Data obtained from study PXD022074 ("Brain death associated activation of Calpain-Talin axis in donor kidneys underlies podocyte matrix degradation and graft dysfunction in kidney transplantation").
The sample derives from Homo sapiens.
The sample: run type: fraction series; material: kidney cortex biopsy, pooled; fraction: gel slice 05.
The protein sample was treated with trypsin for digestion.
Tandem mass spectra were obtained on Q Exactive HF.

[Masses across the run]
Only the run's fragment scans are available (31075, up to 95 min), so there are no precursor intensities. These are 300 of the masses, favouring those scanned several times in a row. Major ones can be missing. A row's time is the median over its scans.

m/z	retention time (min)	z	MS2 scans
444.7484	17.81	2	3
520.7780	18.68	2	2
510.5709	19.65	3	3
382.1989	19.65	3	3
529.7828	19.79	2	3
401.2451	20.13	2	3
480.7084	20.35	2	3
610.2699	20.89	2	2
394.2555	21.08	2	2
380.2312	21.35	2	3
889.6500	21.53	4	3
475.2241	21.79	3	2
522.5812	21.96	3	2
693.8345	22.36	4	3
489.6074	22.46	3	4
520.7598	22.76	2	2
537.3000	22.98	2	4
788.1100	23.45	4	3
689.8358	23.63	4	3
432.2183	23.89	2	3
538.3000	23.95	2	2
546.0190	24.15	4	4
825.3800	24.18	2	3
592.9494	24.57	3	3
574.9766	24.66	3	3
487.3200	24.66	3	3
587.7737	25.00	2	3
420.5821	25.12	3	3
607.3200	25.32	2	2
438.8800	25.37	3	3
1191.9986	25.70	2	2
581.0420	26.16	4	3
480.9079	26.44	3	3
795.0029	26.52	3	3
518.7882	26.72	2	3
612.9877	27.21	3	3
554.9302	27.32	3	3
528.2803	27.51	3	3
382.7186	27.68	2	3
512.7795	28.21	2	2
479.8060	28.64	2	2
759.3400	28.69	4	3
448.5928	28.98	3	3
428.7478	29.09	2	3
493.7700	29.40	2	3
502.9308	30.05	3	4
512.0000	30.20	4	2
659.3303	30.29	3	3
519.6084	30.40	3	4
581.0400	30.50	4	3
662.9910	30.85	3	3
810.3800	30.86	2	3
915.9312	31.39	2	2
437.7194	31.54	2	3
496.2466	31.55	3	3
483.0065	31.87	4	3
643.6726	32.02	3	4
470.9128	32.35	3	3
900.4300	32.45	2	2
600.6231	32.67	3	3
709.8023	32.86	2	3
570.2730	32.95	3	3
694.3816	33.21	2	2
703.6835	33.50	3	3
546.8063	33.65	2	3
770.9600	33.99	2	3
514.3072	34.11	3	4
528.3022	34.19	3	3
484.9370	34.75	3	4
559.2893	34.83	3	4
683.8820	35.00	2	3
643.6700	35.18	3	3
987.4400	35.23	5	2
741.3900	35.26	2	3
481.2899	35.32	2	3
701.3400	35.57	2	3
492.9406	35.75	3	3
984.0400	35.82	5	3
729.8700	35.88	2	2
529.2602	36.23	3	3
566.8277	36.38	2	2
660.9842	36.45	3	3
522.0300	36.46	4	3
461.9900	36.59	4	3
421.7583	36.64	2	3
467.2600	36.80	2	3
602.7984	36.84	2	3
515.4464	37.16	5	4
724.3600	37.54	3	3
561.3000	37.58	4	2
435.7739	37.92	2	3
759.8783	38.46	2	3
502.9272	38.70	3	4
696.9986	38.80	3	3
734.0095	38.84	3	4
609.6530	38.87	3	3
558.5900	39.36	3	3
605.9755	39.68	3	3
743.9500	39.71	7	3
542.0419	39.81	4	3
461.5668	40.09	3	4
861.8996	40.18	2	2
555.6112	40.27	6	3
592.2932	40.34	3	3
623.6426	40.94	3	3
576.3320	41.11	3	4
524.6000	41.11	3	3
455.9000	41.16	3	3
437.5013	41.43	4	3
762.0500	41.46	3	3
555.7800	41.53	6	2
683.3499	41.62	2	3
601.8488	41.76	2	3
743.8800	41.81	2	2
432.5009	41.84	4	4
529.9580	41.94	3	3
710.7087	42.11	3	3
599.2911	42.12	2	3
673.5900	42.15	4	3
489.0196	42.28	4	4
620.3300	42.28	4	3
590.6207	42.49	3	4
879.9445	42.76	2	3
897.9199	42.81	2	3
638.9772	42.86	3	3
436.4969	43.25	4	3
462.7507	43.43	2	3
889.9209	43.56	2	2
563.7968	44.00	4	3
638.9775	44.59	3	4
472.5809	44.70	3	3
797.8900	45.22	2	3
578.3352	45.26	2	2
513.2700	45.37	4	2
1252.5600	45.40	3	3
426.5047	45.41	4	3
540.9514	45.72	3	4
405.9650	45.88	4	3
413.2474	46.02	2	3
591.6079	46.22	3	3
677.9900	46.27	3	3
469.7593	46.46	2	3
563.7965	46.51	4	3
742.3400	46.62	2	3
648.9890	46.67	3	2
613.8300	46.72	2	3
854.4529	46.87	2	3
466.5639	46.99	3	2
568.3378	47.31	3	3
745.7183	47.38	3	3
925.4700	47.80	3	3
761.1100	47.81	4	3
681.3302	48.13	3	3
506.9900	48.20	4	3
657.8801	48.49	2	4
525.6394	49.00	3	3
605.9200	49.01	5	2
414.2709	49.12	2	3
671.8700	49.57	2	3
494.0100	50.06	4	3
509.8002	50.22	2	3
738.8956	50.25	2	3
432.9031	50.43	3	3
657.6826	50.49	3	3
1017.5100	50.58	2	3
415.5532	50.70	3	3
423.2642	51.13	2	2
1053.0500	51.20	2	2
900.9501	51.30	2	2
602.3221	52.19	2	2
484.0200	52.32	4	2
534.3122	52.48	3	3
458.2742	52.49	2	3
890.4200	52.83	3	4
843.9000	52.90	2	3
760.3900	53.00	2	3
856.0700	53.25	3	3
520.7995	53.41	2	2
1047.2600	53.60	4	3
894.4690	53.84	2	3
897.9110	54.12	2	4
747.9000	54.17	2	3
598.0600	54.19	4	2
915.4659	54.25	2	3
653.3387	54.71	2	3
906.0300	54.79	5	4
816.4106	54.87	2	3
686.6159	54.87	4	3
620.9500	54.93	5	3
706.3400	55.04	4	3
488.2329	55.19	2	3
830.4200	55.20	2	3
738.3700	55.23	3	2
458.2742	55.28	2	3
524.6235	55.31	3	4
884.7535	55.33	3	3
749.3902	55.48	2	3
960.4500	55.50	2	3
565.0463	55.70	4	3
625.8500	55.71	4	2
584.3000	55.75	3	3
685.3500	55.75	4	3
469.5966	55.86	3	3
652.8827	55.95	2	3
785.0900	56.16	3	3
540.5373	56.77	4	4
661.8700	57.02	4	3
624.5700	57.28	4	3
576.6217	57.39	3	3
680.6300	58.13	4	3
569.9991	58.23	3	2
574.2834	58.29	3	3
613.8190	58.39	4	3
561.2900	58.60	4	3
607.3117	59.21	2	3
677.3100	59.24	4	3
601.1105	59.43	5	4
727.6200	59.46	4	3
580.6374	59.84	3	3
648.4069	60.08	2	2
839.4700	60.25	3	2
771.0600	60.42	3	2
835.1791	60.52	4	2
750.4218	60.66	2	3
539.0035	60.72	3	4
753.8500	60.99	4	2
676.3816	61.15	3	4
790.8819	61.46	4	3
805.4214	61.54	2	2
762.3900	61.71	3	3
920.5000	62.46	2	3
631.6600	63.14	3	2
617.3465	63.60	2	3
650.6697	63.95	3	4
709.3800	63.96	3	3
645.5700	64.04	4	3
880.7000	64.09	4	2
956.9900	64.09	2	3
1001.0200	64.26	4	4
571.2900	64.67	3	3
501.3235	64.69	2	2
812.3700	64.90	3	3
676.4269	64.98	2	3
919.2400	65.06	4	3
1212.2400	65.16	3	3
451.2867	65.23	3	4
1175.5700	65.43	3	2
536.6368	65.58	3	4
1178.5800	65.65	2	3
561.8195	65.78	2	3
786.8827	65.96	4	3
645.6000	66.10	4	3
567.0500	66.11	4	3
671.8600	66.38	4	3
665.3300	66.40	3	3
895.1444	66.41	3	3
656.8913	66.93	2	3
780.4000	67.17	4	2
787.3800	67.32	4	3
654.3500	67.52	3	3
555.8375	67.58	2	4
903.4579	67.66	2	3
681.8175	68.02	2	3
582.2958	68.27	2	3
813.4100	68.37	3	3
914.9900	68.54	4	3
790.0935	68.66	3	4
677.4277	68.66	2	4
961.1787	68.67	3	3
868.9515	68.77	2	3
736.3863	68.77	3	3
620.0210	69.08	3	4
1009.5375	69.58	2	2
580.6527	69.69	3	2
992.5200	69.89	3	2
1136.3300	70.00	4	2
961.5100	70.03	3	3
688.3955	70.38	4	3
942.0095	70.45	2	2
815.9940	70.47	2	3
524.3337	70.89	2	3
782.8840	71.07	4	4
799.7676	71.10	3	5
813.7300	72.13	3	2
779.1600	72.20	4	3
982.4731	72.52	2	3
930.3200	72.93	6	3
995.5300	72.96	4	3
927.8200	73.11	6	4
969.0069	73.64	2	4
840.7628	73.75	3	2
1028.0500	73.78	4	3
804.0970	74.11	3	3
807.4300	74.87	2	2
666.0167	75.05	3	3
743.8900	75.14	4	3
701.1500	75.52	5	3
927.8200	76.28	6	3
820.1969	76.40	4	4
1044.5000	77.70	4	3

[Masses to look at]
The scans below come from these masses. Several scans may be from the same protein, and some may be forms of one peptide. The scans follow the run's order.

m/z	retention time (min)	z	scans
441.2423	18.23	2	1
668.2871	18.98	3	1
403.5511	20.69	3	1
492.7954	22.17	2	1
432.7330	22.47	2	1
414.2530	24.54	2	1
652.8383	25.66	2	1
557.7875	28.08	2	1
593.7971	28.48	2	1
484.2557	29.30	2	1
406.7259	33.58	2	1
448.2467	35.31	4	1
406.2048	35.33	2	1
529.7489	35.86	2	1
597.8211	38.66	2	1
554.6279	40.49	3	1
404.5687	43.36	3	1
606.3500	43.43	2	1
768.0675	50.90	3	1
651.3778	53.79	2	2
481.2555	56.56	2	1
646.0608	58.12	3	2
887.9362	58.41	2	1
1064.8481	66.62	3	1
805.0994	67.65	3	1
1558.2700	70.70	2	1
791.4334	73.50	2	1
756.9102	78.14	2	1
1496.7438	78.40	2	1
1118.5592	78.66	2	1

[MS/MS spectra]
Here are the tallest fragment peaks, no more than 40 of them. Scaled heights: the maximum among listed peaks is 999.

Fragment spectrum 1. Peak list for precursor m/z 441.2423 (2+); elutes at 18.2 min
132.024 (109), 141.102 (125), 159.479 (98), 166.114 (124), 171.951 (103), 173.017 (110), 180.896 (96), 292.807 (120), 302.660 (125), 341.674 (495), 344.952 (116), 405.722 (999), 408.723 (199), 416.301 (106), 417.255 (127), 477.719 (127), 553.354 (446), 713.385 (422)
Explained peaks: y3 at 416.301 | y4 at 553.354 | y5 at 713.385 | y6(2+) at 405.722 | a2 at 141.102
Top hit: APC[Carbamidomethyl]HIRK
Confidence in the match: 99%

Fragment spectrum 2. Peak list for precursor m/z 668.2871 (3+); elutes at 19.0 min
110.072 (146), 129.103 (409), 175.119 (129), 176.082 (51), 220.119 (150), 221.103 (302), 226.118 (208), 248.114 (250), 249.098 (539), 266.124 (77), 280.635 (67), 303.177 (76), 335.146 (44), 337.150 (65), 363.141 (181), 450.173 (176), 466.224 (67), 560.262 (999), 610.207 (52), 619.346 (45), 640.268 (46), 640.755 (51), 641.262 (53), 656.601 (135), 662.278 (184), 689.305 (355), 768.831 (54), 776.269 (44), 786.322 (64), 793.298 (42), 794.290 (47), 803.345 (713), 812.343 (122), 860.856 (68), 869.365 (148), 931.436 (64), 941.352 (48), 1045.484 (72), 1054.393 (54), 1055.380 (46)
Explained peaks: y1 at 175.119 | y3 at 303.177 | y5 at 560.262 | y5(2+) at 280.635 | y6 at 689.305 | y7 at 803.345 | y8 at 931.436 | y8(2+) at 466.224 | y9 at 1045.484 | y13(2+) at 768.831 | y14(2+) at 812.343 | y15(2+) at 869.365 | b2 at 266.124 | y7-NH3 at 786.322 | y15-NH3(2+) at 860.856 | b2-H2O at 248.114 | b2-NH3 at 249.098 | b3-NH3 at 363.141 | b4-NH3 at 450.173 | b5-NH3 at 610.207 | b8-NH3 at 941.352 | b9-H2O at 1054.393 | b9-NH3 at 1055.380 | parent-H2O(3+) at 662.278 | imm H at 110.072
Top hit: QHNSC[Carbamidomethyl]TTENKNEPC[Carbamidomethyl]GAR
Confidence in the match: 99%

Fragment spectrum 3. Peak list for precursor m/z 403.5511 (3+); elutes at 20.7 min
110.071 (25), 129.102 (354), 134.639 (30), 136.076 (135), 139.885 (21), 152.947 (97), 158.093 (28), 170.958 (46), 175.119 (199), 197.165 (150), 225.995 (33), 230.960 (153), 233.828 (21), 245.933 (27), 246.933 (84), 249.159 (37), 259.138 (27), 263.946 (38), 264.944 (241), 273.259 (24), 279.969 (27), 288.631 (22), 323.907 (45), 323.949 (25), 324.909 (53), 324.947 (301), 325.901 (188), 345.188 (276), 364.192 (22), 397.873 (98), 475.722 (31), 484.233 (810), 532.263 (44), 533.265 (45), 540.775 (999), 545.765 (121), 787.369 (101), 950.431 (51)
Explained peaks: y1 at 175.119 | y4 at 533.265 | y5(2+) at 345.188 | y7(2+) at 484.233 | y8(2+) at 540.775 | y1-NH3 at 158.093 | y2-NH3 at 259.138 | y6-NH3 at 787.369 | y7-NH3 at 950.431 | y7-NH3(2+) at 475.722 | y8-NH3(2+) at 532.263 | parent-NH3(3+) at 397.873 | imm Y at 136.076
Top hit: KIYDREQTR
Confidence in the match: 99%

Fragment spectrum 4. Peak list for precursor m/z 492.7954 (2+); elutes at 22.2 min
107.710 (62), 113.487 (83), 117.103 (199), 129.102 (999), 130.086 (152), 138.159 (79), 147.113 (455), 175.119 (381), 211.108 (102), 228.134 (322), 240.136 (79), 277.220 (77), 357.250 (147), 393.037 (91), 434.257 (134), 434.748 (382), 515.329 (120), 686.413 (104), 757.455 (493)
Explained peaks: y1 at 147.113 | y3 at 357.250 | y6 at 686.413 | y7 at 757.455 | b2 at 228.134 | y1-H2O at 129.102 | y1-NH3 at 130.086 | y8-H2O(2+) at 434.257 | y8-NH3(2+) at 434.748 | b2-NH3 at 211.108
Top hit: VQASKNPLK
Confidence in the match: 90%

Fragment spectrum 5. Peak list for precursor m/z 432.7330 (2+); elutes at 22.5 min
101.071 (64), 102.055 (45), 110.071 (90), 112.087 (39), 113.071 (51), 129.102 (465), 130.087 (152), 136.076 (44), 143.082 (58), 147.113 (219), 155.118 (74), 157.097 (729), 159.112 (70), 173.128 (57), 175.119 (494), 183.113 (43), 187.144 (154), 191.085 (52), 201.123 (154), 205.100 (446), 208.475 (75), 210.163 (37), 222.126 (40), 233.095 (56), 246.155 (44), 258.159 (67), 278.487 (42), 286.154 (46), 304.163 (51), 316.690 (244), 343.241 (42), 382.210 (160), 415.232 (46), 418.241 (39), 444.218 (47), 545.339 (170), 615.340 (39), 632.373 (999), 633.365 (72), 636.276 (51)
Explained peaks: y1 at 175.119 | y2 at 304.163 | y4 at 545.339 | y5 at 632.373 | y5(2+) at 316.690 | y6(2+) at 382.210 | b2 at 233.095 | y2-H2O at 286.154 | y3-NH3 at 415.232 | y5-NH3 at 615.340 | a2 at 205.100 | SI-CO internal at 173.128 | SI-H2O internal at 183.113 | SI internal at 201.123 | imm E at 102.055 | imm R-NH3 at 112.087
Top hit: TMSIKER
Confidence in the match: 95%

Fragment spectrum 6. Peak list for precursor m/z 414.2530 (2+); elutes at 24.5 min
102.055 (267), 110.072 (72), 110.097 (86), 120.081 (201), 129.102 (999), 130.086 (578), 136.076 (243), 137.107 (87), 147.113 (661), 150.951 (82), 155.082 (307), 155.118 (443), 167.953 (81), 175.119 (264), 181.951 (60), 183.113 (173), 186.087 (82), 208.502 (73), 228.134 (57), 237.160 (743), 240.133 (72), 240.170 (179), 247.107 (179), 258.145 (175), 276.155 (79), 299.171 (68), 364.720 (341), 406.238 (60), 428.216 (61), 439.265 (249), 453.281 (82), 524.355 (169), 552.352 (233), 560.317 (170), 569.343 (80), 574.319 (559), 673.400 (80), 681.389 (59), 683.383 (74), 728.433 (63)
Explained peaks: y1 at 147.113 | y2 at 276.155 | b2 at 240.133 | b4 at 439.265 | b5 at 552.352 | b6 at 681.389 | y1-H2O at 129.102 | y1-NH3 at 130.086 | y2-H2O at 258.145 | a5 at 524.355 | imm E at 102.055
Top hit: [Gln->pyro-Glu]-QKKALEK
Confidence in the match: 98%

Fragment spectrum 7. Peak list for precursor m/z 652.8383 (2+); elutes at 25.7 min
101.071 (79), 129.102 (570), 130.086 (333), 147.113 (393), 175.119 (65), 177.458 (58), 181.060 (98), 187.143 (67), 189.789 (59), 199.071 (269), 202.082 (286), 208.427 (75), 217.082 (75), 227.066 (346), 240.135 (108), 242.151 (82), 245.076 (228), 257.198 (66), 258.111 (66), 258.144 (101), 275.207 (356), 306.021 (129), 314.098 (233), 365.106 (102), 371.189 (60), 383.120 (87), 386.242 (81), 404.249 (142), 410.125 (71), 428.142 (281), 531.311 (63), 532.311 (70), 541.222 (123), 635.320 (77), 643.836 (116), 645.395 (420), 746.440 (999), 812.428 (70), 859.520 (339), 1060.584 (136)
Explained peaks: y1 at 147.113 | y2 at 275.207 | y3 at 404.249 | y4 at 532.311 | y5 at 645.395 | y6 at 746.440 | y7 at 859.520 | y9 at 1060.584 | b2 at 245.076 | y1-H2O at 129.102 | y1-NH3 at 130.086 | y2-H2O at 257.198 | y3-H2O at 386.242 | b2-H2O at 227.066 | b3-H2O at 314.098 | b4-H2O at 428.142 | b5-H2O at 541.222 | a2 at 217.082 | parent-H2O(2+) at 643.836 | SN internal at 202.082 | EK-H2O internal at 240.135 | LQ internal at 242.151 | EK internal at 258.144 | LQE internal at 371.189 | imm Q at 101.071
Top hit: EDSNLTLQEKK
Confidence in the match: 99%

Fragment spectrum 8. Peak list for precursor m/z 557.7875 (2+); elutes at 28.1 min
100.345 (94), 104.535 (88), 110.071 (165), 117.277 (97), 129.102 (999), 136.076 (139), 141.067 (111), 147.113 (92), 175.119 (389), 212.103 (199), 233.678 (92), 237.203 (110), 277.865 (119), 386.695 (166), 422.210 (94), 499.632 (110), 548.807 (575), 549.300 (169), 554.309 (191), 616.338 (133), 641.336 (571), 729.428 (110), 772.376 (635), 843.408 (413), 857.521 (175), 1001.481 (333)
Explained peaks: y1 at 175.119 | y4 at 554.309 | y5 at 641.336 | y6 at 772.376 | y6(2+) at 386.695 | y7 at 843.408 | y7(2+) at 422.210 | y9 at 1001.481 | imm H at 110.071
Top hit: LGTAMSHEIR
Confidence in the match: 99%

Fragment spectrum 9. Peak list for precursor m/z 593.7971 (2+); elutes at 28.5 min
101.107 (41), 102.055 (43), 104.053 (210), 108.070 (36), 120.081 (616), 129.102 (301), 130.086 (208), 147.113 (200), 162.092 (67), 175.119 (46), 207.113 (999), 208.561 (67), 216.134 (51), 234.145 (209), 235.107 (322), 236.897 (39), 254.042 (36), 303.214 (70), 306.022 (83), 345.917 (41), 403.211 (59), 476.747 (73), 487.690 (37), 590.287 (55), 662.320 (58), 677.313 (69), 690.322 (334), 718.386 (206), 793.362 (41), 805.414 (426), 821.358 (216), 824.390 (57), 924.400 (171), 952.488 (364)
Explained peaks: y1 at 147.113 | y2 at 303.214 | y6 at 718.386 | y7 at 805.414 | y7(2+) at 403.211 | y8 at 952.488 | y8(2+) at 476.747 | b2 at 235.107 | y1-H2O at 129.102 | y1-NH3 at 130.086 | a2 at 207.113 | imm K at 101.107 | imm E at 102.055 | imm F at 120.081
Top hit: SFFSGTQERK
Confidence in the match: 99%

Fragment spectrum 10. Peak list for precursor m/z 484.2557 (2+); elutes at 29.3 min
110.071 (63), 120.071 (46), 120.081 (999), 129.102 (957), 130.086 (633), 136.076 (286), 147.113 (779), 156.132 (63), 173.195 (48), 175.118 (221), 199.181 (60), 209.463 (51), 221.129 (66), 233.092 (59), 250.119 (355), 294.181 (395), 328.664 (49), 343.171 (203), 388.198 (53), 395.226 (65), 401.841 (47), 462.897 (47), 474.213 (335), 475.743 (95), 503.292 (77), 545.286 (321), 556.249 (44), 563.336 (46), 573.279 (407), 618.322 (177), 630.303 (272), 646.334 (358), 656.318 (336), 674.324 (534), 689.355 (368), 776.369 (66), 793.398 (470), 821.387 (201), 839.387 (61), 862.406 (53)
Explained peaks: y1 at 147.113 | y2 at 294.181 | y3 at 395.226 | b3 at 343.171 | b4 at 474.213 | b5 at 573.279 | b6 at 674.324 | b7 at 821.387 | y1-H2O at 129.102 | y1-NH3 at 130.086 | y7-H2O at 793.398 | b5-NH3 at 556.249 | b6-H2O at 656.318 | b6-H2O(2+) at 328.664 | a5 at 545.286 | a6 at 646.334 | parent-NH3(2+) at 475.743 | imm F at 120.081
Top hit: RGEMVTFK
Confidence in the match: 99%

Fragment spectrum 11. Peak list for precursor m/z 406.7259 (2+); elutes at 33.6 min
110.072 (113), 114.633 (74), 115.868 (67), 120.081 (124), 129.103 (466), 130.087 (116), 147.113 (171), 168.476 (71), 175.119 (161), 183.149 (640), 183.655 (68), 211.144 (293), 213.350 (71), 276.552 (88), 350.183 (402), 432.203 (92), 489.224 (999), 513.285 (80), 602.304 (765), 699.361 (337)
Explained peaks: y1 at 175.119 | y3 at 432.203 | y4 at 489.224 | y5 at 602.304 | y6 at 699.361 | y6(2+) at 350.183 | b2 at 211.144 | a2 at 183.149
Top hit: LPLGPC[Carbamidomethyl]R
Confidence in the match: 99%

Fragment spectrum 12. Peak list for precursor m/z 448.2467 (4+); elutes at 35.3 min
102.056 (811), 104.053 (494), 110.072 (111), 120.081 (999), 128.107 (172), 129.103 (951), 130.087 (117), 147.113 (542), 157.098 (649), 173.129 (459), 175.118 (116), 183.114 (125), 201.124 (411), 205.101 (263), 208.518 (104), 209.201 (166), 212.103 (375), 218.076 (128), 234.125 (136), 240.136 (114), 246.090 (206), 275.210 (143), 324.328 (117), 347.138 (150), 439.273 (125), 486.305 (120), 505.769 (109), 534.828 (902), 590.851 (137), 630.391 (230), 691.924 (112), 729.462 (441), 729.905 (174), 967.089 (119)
Explained peaks: y1 at 147.113 | y2 at 275.210 | y5 at 630.391 | y6 at 729.462 | y8(2+) at 486.305 | y9(2+) at 534.828 | y12(2+) at 729.905 | b2 at 201.124 | y1-H2O at 129.103 | y1-NH3 at 130.087 | b2-H2O at 183.114 | a2 at 173.129 | PN internal at 212.103 | MN internal at 246.090 | TMN internal at 347.138 | imm E at 102.056 | imm M at 104.053 | imm F at 120.081
Top hit: VTMNFEPNKVNIQKK
Confidence in the match: 99%

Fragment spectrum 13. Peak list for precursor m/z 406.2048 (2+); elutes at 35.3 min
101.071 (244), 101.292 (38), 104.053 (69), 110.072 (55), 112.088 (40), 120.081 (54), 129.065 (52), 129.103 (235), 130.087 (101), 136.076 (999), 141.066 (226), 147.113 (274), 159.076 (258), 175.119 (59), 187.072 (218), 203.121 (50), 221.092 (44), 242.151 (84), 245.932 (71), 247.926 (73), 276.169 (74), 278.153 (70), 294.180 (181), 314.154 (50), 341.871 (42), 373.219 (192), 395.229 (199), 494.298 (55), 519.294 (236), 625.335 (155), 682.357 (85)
Relative to scan 10, this peptide measures about 156.10 Da lighter. The peaks in common include scan 10's y1, y2 and y3. Moved by the same mass: scan 10's b3 to 187.072 (b2 here).
Explained peaks: y1 at 147.113 | y2 at 294.180 | y3 at 395.229 | y4 at 494.298 | y5 at 625.335 | b2 at 187.072 | y1-H2O at 129.103 | y1-NH3 at 130.087 | y2-H2O at 276.169 | a2 at 159.076 | imm M at 104.053 | imm F at 120.081
Top hit: GEMVTFK
Confidence in the match: 99%

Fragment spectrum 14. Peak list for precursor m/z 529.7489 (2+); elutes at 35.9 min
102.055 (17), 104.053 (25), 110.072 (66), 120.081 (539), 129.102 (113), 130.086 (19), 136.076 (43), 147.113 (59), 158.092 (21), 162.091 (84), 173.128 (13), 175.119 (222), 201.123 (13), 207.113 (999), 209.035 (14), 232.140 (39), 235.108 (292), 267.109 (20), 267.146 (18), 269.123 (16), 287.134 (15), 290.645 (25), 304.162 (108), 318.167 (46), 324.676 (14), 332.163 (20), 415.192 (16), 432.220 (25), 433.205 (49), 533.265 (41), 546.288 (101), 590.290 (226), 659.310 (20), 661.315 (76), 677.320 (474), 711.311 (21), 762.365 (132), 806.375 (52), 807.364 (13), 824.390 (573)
Relative to scan 9, the neutral mass is about 128.10 Da lighter. The peaks in common include that scan's b2. Moved by the same mass: scan 9's y2 to 175.119 (y1 here), y6 to 590.290 (y5 here), y7 to 677.320 (y6 here), y8 to 824.390 (y7 here).
Explained peaks: y1 at 175.119 | y2 at 304.162 | y3 at 432.220 | y4 at 533.265 | y5 at 590.290 | y6 at 677.320 | y7 at 824.390 | b2 at 235.108 | y1-NH3 at 158.092 | y2-NH3 at 287.134 | y3-NH3 at 415.192 | y6-H2O at 659.310 | y7-H2O at 806.375 | y7-NH3 at 807.364 | a2 at 207.113 | imm E at 102.055 | imm F at 120.081
Top hit: SFFSGTQER
Confidence in the match: 99%
Further peaks fit a co-eluting peptide: NKHEAMITDLEER, charge 3, m/z 529.26; its peaks: y3 at 433.205 | y4 at 546.288 | y5 at 661.315 | y6 at 762.365

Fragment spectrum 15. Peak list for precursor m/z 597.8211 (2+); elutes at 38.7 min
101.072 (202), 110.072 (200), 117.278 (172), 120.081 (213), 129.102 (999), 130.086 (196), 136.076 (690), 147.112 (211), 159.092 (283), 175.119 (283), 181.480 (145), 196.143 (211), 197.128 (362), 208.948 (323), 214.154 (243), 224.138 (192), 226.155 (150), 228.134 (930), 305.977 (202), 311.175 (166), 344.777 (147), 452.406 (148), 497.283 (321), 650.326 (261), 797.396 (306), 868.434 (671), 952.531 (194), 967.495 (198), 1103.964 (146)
Explained peaks: y1 at 175.119 | y5 at 650.326 | y6 at 797.396 | y7 at 868.434 | y8 at 967.495 | b2 at 228.134 | imm F at 120.081
Top hit: LNVAFMESKR
Confidence in the match: 90%

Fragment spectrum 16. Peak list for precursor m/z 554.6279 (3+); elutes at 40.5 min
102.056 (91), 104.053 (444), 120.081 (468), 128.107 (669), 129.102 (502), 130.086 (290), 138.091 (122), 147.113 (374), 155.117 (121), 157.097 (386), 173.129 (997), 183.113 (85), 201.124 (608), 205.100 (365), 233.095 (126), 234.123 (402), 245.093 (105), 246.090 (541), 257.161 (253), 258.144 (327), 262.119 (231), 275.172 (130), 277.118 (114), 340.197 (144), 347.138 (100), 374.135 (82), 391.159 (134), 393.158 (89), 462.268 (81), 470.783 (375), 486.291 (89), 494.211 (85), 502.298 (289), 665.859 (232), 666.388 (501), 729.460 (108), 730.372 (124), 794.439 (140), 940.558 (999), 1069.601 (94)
Compared with scan 12, the neutral mass is about 128.10 Da lighter. The peaks in common include scan 12's b2 and y1. Shifted by that mass, divided by the ion's charge: that scan's y5 to 502.298 (y4 here), y9(2+) to 470.783 (y8(2+) here), y12(2+) to 665.859 (y11(2+) here).
Explained peaks: y1 at 147.113 | y2 at 275.172 | y2(2+) at 138.091 | y4 at 502.298 | y6 at 729.460 | y8 at 940.558 | y8(2+) at 470.783 | y9 at 1069.601 | y11(2+) at 665.859 | b2 at 201.124 | y1-H2O at 129.102 | y1-NH3 at 130.086 | y2-H2O at 257.161 | y2-NH3 at 258.144 | y8-NH3(2+) at 462.268 | b2-H2O at 183.113 | a2 at 173.129 | TM-CO internal at 205.100 | TM internal at 233.095 | NF-CO internal at 234.123 | MN internal at 246.090 | NF internal at 262.119 | FE internal at 277.118 | PNK internal at 340.197 | TMN internal at 347.138 | NFE internal at 391.159 | MNF internal at 393.158 | imm E at 102.056 | imm M at 104.053 | imm F at 120.081
Top hit: VTMNFEPNKVNIQK
Confidence in the match: 99%

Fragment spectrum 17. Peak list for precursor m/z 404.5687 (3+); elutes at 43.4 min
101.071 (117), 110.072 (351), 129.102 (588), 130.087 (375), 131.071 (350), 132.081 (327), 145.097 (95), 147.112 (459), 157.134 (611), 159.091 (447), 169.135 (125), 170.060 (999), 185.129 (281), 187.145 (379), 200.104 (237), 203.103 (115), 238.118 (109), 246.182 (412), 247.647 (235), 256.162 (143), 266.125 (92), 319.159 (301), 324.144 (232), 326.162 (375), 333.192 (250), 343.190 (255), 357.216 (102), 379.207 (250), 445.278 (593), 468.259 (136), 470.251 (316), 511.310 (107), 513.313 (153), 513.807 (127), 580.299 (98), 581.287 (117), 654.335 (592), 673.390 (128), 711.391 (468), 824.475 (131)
Explained peaks: y1 at 147.112 | y2 at 246.182 | y4 at 445.278 | y6 at 673.390 | y9(2+) at 513.313 | b2 at 343.190 | b5 at 654.335 | y1-H2O at 129.102 | y1-NH3 at 130.087 | y3-NH3 at 357.216 | b2-NH3 at 326.162 | b5-NH3(2+) at 319.159 | RPVD internal at 468.259 | imm Q at 101.071 | imm W at 159.091
Top hit: WRPVDLAQVK
Confidence in the match: 99%

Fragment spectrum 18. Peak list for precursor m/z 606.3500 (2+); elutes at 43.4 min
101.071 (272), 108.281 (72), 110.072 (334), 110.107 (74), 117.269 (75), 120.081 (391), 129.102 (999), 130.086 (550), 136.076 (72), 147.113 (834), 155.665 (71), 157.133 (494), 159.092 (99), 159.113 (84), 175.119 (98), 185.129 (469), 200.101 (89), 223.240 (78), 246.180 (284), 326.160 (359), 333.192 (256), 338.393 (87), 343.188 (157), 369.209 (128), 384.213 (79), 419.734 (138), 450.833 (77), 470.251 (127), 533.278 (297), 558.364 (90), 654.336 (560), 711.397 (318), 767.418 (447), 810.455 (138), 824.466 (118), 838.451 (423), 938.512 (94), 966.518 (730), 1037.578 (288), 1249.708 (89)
The same neutral mass as scan 17, in a different charge state and at about the same time. Recurring here: that scan's b2, b5, y1 and y2.
Explained peaks: y1 at 147.113 | y2 at 246.180 | y5 at 558.364 | b2 at 343.188 | b5 at 654.336 | b6 at 767.418 | b6(2+) at 384.213 | b7 at 838.451 | b7(2+) at 419.734 | b8 at 966.518 | y1-H2O at 129.102 | y1-NH3 at 130.086 | b2-NH3 at 326.160 | LA-CO internal at 157.133 | LA internal at 185.129 | imm Q at 101.071 | imm W at 159.092
Top hit: WRPVDLAQVK
Confidence in the match: 99%

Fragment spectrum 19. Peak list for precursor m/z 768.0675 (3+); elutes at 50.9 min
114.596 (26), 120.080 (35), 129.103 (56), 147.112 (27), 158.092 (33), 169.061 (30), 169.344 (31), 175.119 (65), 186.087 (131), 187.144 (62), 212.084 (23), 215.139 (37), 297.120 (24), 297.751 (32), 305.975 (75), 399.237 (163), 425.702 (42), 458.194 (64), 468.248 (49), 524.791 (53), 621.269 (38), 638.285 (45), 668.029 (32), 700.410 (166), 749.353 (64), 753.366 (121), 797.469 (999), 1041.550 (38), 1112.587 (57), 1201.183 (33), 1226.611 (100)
Explained peaks: y1 at 175.119 | y6 at 700.410 | y7 at 797.469 | y7(2+) at 399.237 | y9 at 1041.550 | y10 at 1112.587 | y11 at 1226.611 | b4 at 458.194 | b5 at 621.269 | b6 at 749.353 | b7(2+) at 425.702 | b13(2+) at 753.366 | y1-NH3 at 158.092 | NA internal at 186.087 | TL-CO internal at 187.144 | TL internal at 215.139
Top hit: ARDDYKTLINAEDPPMVVVR
Confidence in the match: 99%

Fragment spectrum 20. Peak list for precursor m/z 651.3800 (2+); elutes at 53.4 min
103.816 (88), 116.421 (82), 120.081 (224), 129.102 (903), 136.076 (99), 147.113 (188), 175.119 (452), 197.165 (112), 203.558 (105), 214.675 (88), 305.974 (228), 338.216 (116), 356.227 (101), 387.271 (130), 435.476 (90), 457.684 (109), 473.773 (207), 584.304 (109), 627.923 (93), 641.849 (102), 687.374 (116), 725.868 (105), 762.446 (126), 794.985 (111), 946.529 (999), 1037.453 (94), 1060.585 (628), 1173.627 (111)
Explained peaks: y1 at 175.119 | y3 at 387.271 | y6 at 762.446 | y8 at 946.529 | y8(2+) at 473.773 | y9 at 1060.585 | b3 at 356.227 | b6 at 687.374 | b3-H2O at 338.216 | imm F at 120.081
Top hit: KLNPSFLDLVR
Confidence in the match: 99%

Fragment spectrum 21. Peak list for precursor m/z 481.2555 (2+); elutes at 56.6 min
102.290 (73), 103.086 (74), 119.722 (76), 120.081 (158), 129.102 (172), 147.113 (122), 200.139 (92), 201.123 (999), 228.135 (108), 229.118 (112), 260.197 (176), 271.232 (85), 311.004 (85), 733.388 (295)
Explained peaks: y1 at 147.113 | y2 at 260.197 | y6 at 733.388 | b2 at 229.118 | y1-H2O at 129.102 | a2 at 201.123 | LN-CO internal at 200.139 | LN internal at 228.135
Top hit: DLNLMDIK
Confidence in the match: 60%
Lower-ranked matches: DLNIMDIK [15%]
The sequence fits with Ile and with Leu.

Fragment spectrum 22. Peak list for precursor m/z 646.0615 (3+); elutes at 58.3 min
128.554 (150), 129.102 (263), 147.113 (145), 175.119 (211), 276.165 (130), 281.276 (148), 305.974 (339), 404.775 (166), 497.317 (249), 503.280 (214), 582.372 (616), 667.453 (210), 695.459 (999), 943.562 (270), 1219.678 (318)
Explained peaks: y1 at 147.113 | y5 at 503.280 | y9 at 943.562 | b6 at 582.372 | b7 at 695.459 | b8(2+) at 404.775 | b10(2+) at 497.317 | y1-H2O at 129.102
Top hit: RLAAVALINAAIQKGVAEK
Confidence in the match: 90%

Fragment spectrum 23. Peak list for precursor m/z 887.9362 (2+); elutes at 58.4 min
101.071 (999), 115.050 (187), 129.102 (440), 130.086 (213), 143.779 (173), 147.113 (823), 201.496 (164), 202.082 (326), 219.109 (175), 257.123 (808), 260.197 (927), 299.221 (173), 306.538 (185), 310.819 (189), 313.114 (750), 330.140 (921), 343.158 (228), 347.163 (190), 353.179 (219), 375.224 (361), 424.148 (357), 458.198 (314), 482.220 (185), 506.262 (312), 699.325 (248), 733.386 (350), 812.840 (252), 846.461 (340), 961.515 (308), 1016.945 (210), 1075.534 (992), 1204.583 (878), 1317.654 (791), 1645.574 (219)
Explained peaks: y1 at 147.113 | y2 at 260.197 | y3 at 375.224 | y4 at 506.262 | y6 at 733.386 | y7 at 846.461 | y8 at 961.515 | y9 at 1075.534 | y10 at 1204.583 | y11 at 1317.654 | b2 at 202.082 | b3 at 330.140 | b4 at 458.198 | y1-H2O at 129.102 | y1-NH3 at 130.086 | b3-NH3 at 313.114 | QQ internal at 257.123 | NDL internal at 343.158 | imm Q at 101.071
Top hit: SNQQLENDLNLMDIK
Confidence in the match: 99%

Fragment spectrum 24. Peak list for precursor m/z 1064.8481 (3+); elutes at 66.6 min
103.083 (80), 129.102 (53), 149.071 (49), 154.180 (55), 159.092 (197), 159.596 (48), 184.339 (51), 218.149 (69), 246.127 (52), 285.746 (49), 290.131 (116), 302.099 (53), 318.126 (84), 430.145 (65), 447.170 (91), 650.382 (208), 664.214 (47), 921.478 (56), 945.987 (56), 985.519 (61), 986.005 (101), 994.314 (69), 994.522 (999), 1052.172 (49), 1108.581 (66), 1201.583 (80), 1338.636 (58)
Explained peaks: y2 at 218.149 | y6 at 650.382 | y17(2+) at 945.987 | y18(2+) at 994.522 | y20(2+) at 1108.581 | b2 at 318.126 | b3 at 447.170 | y1-H2O at 129.102 | y18-H2O(2+) at 985.519 | y18-NH3(2+) at 986.005 | a2 at 290.131 | GED internal at 302.099 | imm W at 159.092
Top hit: WMEAC[Carbamidomethyl]LGEDLPPTTELEEGLRN[Deamidated]GVYLAK
Confidence in the match: 85%

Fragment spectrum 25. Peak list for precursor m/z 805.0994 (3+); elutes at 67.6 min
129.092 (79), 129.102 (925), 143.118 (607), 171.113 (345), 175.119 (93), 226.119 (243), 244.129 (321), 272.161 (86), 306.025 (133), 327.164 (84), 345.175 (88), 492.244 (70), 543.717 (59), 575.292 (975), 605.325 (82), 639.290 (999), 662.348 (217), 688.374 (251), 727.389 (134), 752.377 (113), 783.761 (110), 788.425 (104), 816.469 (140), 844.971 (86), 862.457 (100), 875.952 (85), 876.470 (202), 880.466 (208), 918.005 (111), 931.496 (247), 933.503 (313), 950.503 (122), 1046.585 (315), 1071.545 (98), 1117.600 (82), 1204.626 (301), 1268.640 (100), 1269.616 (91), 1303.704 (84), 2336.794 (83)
Explained peaks: y1 at 175.119 | y5 at 639.290 | y6 at 752.377 | y7 at 880.466 | y11 at 1268.640 | y16(2+) at 876.470 | b2 at 171.113 | b3 at 272.161 | b6 at 662.348 | b8 at 862.457 | b9 at 933.503 | b10 at 1046.585 | y5-CH4SO at 575.292 | y6-CH4SO at 688.374 | y7-CH4SO at 816.469 | y8-CH4SO at 931.496 | y10-CH4SO at 1117.600 | y11-CH4SO at 1204.626 | y12-CH4SO at 1303.704 | a2 at 143.118 | parent-CH4SO(3+) at 783.761 | DK internal at 244.129 | TDK-H2O internal at 327.164 | TDK internal at 345.175 | TDKF internal at 492.244
Top hit: AVTDKFLSAIVSSVDKIPYGM[Oxidation]R
Confidence in the match: 99%

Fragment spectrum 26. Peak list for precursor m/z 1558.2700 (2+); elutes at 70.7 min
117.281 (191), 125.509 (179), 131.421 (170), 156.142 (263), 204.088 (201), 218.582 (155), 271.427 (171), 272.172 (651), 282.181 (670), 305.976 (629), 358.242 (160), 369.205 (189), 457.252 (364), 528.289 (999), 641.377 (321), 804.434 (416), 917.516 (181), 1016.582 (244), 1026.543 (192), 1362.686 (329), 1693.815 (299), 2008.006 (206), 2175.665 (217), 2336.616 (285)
Explained peaks: y2 at 272.172 | y4 at 457.252 | y5 at 528.289 | y6 at 641.377 | y7 at 804.434 | y8 at 917.516 | y9 at 1016.582 | y13 at 1362.686 | y20 at 2008.006 | PLA internal at 282.181
Top hit: NEPLASYLGYTVN[Deamidated]SATASSGDVLYIAGQPR
Confidence in the match: 45%
Lower-ranked matches: NEPLASYLGYTVNSATASSGDVLYIAGQPR with an M+1 precursor [35%]; N[Deamidated]EPLASYLGYTVNSATASSGDVLYIAGQPR [5%]
Deamidation and a 13C precursor both add about 1 Da.

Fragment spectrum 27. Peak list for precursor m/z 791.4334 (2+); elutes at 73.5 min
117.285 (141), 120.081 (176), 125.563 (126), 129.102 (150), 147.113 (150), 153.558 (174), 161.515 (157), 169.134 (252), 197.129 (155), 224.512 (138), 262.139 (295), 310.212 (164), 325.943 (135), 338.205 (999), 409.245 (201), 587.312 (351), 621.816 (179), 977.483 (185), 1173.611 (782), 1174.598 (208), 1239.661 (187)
Explained peaks: y1 at 147.113 | y2 at 262.139 | y8 at 977.483 | y10 at 1173.611 | y10(2+) at 587.312 | b3 at 338.205 | b4 at 409.245 | y1-H2O at 129.102 | a2 at 197.129 | a3 at 310.212
Top hit: [Gln->pyro-Glu]-QILAPVVKEIMDDK
Confidence in the match: 90%

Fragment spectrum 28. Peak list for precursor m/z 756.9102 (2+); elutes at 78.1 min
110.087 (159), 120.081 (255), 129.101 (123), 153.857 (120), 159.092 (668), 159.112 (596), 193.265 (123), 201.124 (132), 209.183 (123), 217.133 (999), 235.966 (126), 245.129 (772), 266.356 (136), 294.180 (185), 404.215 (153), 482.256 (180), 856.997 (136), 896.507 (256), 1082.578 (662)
Explained peaks: y2 at 294.180 | y4 at 482.256 | y8 at 896.507 | y9 at 1082.578 | y1-H2O at 129.101 | a2 at 159.112 | LS internal at 201.124 | PF-CO internal at 217.133 | PF internal at 245.129 | imm F at 120.081 | imm W at 159.092
Top hit: SVPFWSTLLSTFK
Confidence in the match: 90%

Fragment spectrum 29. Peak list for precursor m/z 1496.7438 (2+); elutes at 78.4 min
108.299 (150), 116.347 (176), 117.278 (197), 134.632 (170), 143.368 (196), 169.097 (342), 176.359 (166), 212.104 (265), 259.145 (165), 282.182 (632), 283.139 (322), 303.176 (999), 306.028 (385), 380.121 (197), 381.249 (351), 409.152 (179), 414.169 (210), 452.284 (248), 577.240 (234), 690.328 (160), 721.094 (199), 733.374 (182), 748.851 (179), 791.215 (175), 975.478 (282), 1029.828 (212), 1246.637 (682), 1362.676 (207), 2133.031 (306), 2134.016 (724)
Explained peaks: y2 at 303.176 | y6 at 733.374 | y9 at 975.478 | y12 at 1246.637 | y20 at 2133.031 | b3 at 409.152 | b5 at 577.240 | b6 at 690.328 | NPA internal at 283.139 | PAIV internal at 381.249 | PAIVA internal at 452.284
Top hit: YMNPAIVAPDAFDIIDLSAGGQLTTDQR
Confidence in the match: 90%

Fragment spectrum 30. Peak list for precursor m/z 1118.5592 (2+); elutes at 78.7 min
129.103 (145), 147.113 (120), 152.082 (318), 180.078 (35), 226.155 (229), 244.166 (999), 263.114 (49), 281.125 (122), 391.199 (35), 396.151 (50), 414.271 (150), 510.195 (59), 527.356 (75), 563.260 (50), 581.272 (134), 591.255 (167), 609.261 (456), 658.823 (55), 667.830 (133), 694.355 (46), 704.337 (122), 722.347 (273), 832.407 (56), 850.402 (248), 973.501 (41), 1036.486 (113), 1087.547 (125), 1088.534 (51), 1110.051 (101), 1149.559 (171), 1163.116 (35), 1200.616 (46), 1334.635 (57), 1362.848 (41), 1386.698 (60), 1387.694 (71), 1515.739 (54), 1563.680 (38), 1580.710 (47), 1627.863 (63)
Explained peaks: y1 at 147.113 | y2 at 244.166 | y4 at 414.271 | y5 at 527.356 | y9 at 973.501 | y10 at 1087.547 | y11 at 1200.616 | y12 at 1386.698 | y14 at 1627.863 | b1 at 180.078 | b2 at 281.125 | b3 at 396.151 | b4 at 510.195 | b5 at 609.261 | b6 at 722.347 | b7 at 850.402 | b8 at 1036.486 | b9 at 1149.559 | b11 at 1334.635 | b11(2+) at 667.830 | b13 at 1580.710 | y1-H2O at 129.103 | y2-H2O at 226.155 | b2-H2O at 263.114 | b5-H2O at 591.255 | b6-H2O at 704.337 | b7-H2O at 832.407 | b11-H2O(2+) at 658.823 | b13-NH3 at 1563.680 | a1 at 152.082 | a5 at 581.272 | a6 at 694.355 | parent-NH3(2+) at 1110.051 | y12 13C at 1387.694
Top hit: [Acetyl]-HTDNVIQWLNAMDEIGLPK
Confidence in the match: 90%

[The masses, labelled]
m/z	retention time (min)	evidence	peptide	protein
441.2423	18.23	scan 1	APC[Carbamidomethyl]HIRK	NAT8
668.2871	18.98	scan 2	QHNSC[Carbamidomethyl]TTENKNEPC[Carbamidomethyl]GAR	ITGA1
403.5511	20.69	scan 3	KIYDREQTR	IQGAP1
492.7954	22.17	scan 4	VQASKNPLK	SVIL
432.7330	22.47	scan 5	TMSIKER	SVIL
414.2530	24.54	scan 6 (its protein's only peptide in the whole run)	[Gln->pyro-Glu]-QKKALEK	NUDT16L1 (rests on one peptide)
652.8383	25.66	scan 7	EDSNLTLQEKK	IQGAP1
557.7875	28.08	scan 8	LGTAMSHEIR	L1CAM
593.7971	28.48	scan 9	SFFSGTQERK	ITGA1
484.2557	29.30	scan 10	RGEMVTFK	ITGA1
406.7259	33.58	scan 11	LPLGPC[Carbamidomethyl]R	SLC22A2
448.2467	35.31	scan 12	VTMNFEPNKVNIQKK	ITGA1
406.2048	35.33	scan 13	GEMVTFK	ITGA1
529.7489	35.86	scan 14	SFFSGTQER	ITGA1
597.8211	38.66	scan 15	LNVAFMESKR	SVIL
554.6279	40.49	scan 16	VTMNFEPNKVNIQK	ITGA1
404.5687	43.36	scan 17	WRPVDLAQVK	L1CAM
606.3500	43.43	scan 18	WRPVDLAQVK	L1CAM
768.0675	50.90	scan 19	ARDDYKTLINAEDPPMVVVR	IQGAP1
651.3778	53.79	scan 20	KLNPSFLDLVR	SLC22A2
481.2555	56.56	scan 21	DLNLMDIK (uncertain)	IQGAP1 (or a close relative), if the peptide is right
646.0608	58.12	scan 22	RLAAVALINAAIQKGVAEK	IQGAP1
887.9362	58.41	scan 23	SNQQLENDLNLMDIK	IQGAP1
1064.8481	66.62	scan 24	WMEAC[Carbamidomethyl]LGEDLPPTTELEEGLRN[Deamidated]GVYLAK	IQGAP1
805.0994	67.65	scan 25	AVTDKFLSAIVSSVDKIPYGM[Oxidation]R	IQGAP1
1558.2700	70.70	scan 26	NEPLASYLGYTVN[Deamidated]SATASSGDVLYIAGQPR (uncertain)	ITGA1
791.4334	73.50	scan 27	[Gln->pyro-Glu]-QILAPVVKEIMDDK	IQGAP1
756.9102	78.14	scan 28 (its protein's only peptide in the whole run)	SVPFWSTLLSTFK	UNC93A (rests on one peptide)
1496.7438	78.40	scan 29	YMNPAIVAPDAFDIIDLSAGGQLTTDQR	IQGAP1
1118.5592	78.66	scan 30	[Acetyl]-HTDNVIQWLNAMDEIGLPK	IQGAP1

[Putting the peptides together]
- Scans 2, 9, 10, 12, 13, 14, 16 and 26: 8 peptides of Integrin alpha-1 (ITGA1, P56199). These scans cover residues 429-458, 554-570, 672-686, 735-744 and 895-902 of its 1179 residues.
- Scans 3, 7, 19, 22, 23, 24, 25, 27, 29 and 30: 10 peptides of Ras GTPase-activating-like protein IQGAP1 (IQGAP1, P46940). These scans cover residues 53-80, 94-102, 112-130, 388-406, 851-870, 902-916, 1070-1083, 1140-1161, 1195-1222 and 1446-1456 of its 1657 residues. Scan 21 may belong here too.
- Scans 4, 5 and 15: 3 peptides of Supervillin (SVIL, O95425). These scans cover residues 1124-1130, 1358-1366 and 1383-1392 of its 2214 residues.
- Scans 8, 17 and 18: 2 peptides of Neural cell adhesion molecule L1 (L1CAM, P32004). These scans cover residues 120-129 and 833-842 of its 1257 residues.
- Scans 11 and 20: 2 peptides of Solute carrier family 22 member 2 (SLC22A2, O15244). These scans cover residues 117-123 and 330-340 of its 555 residues.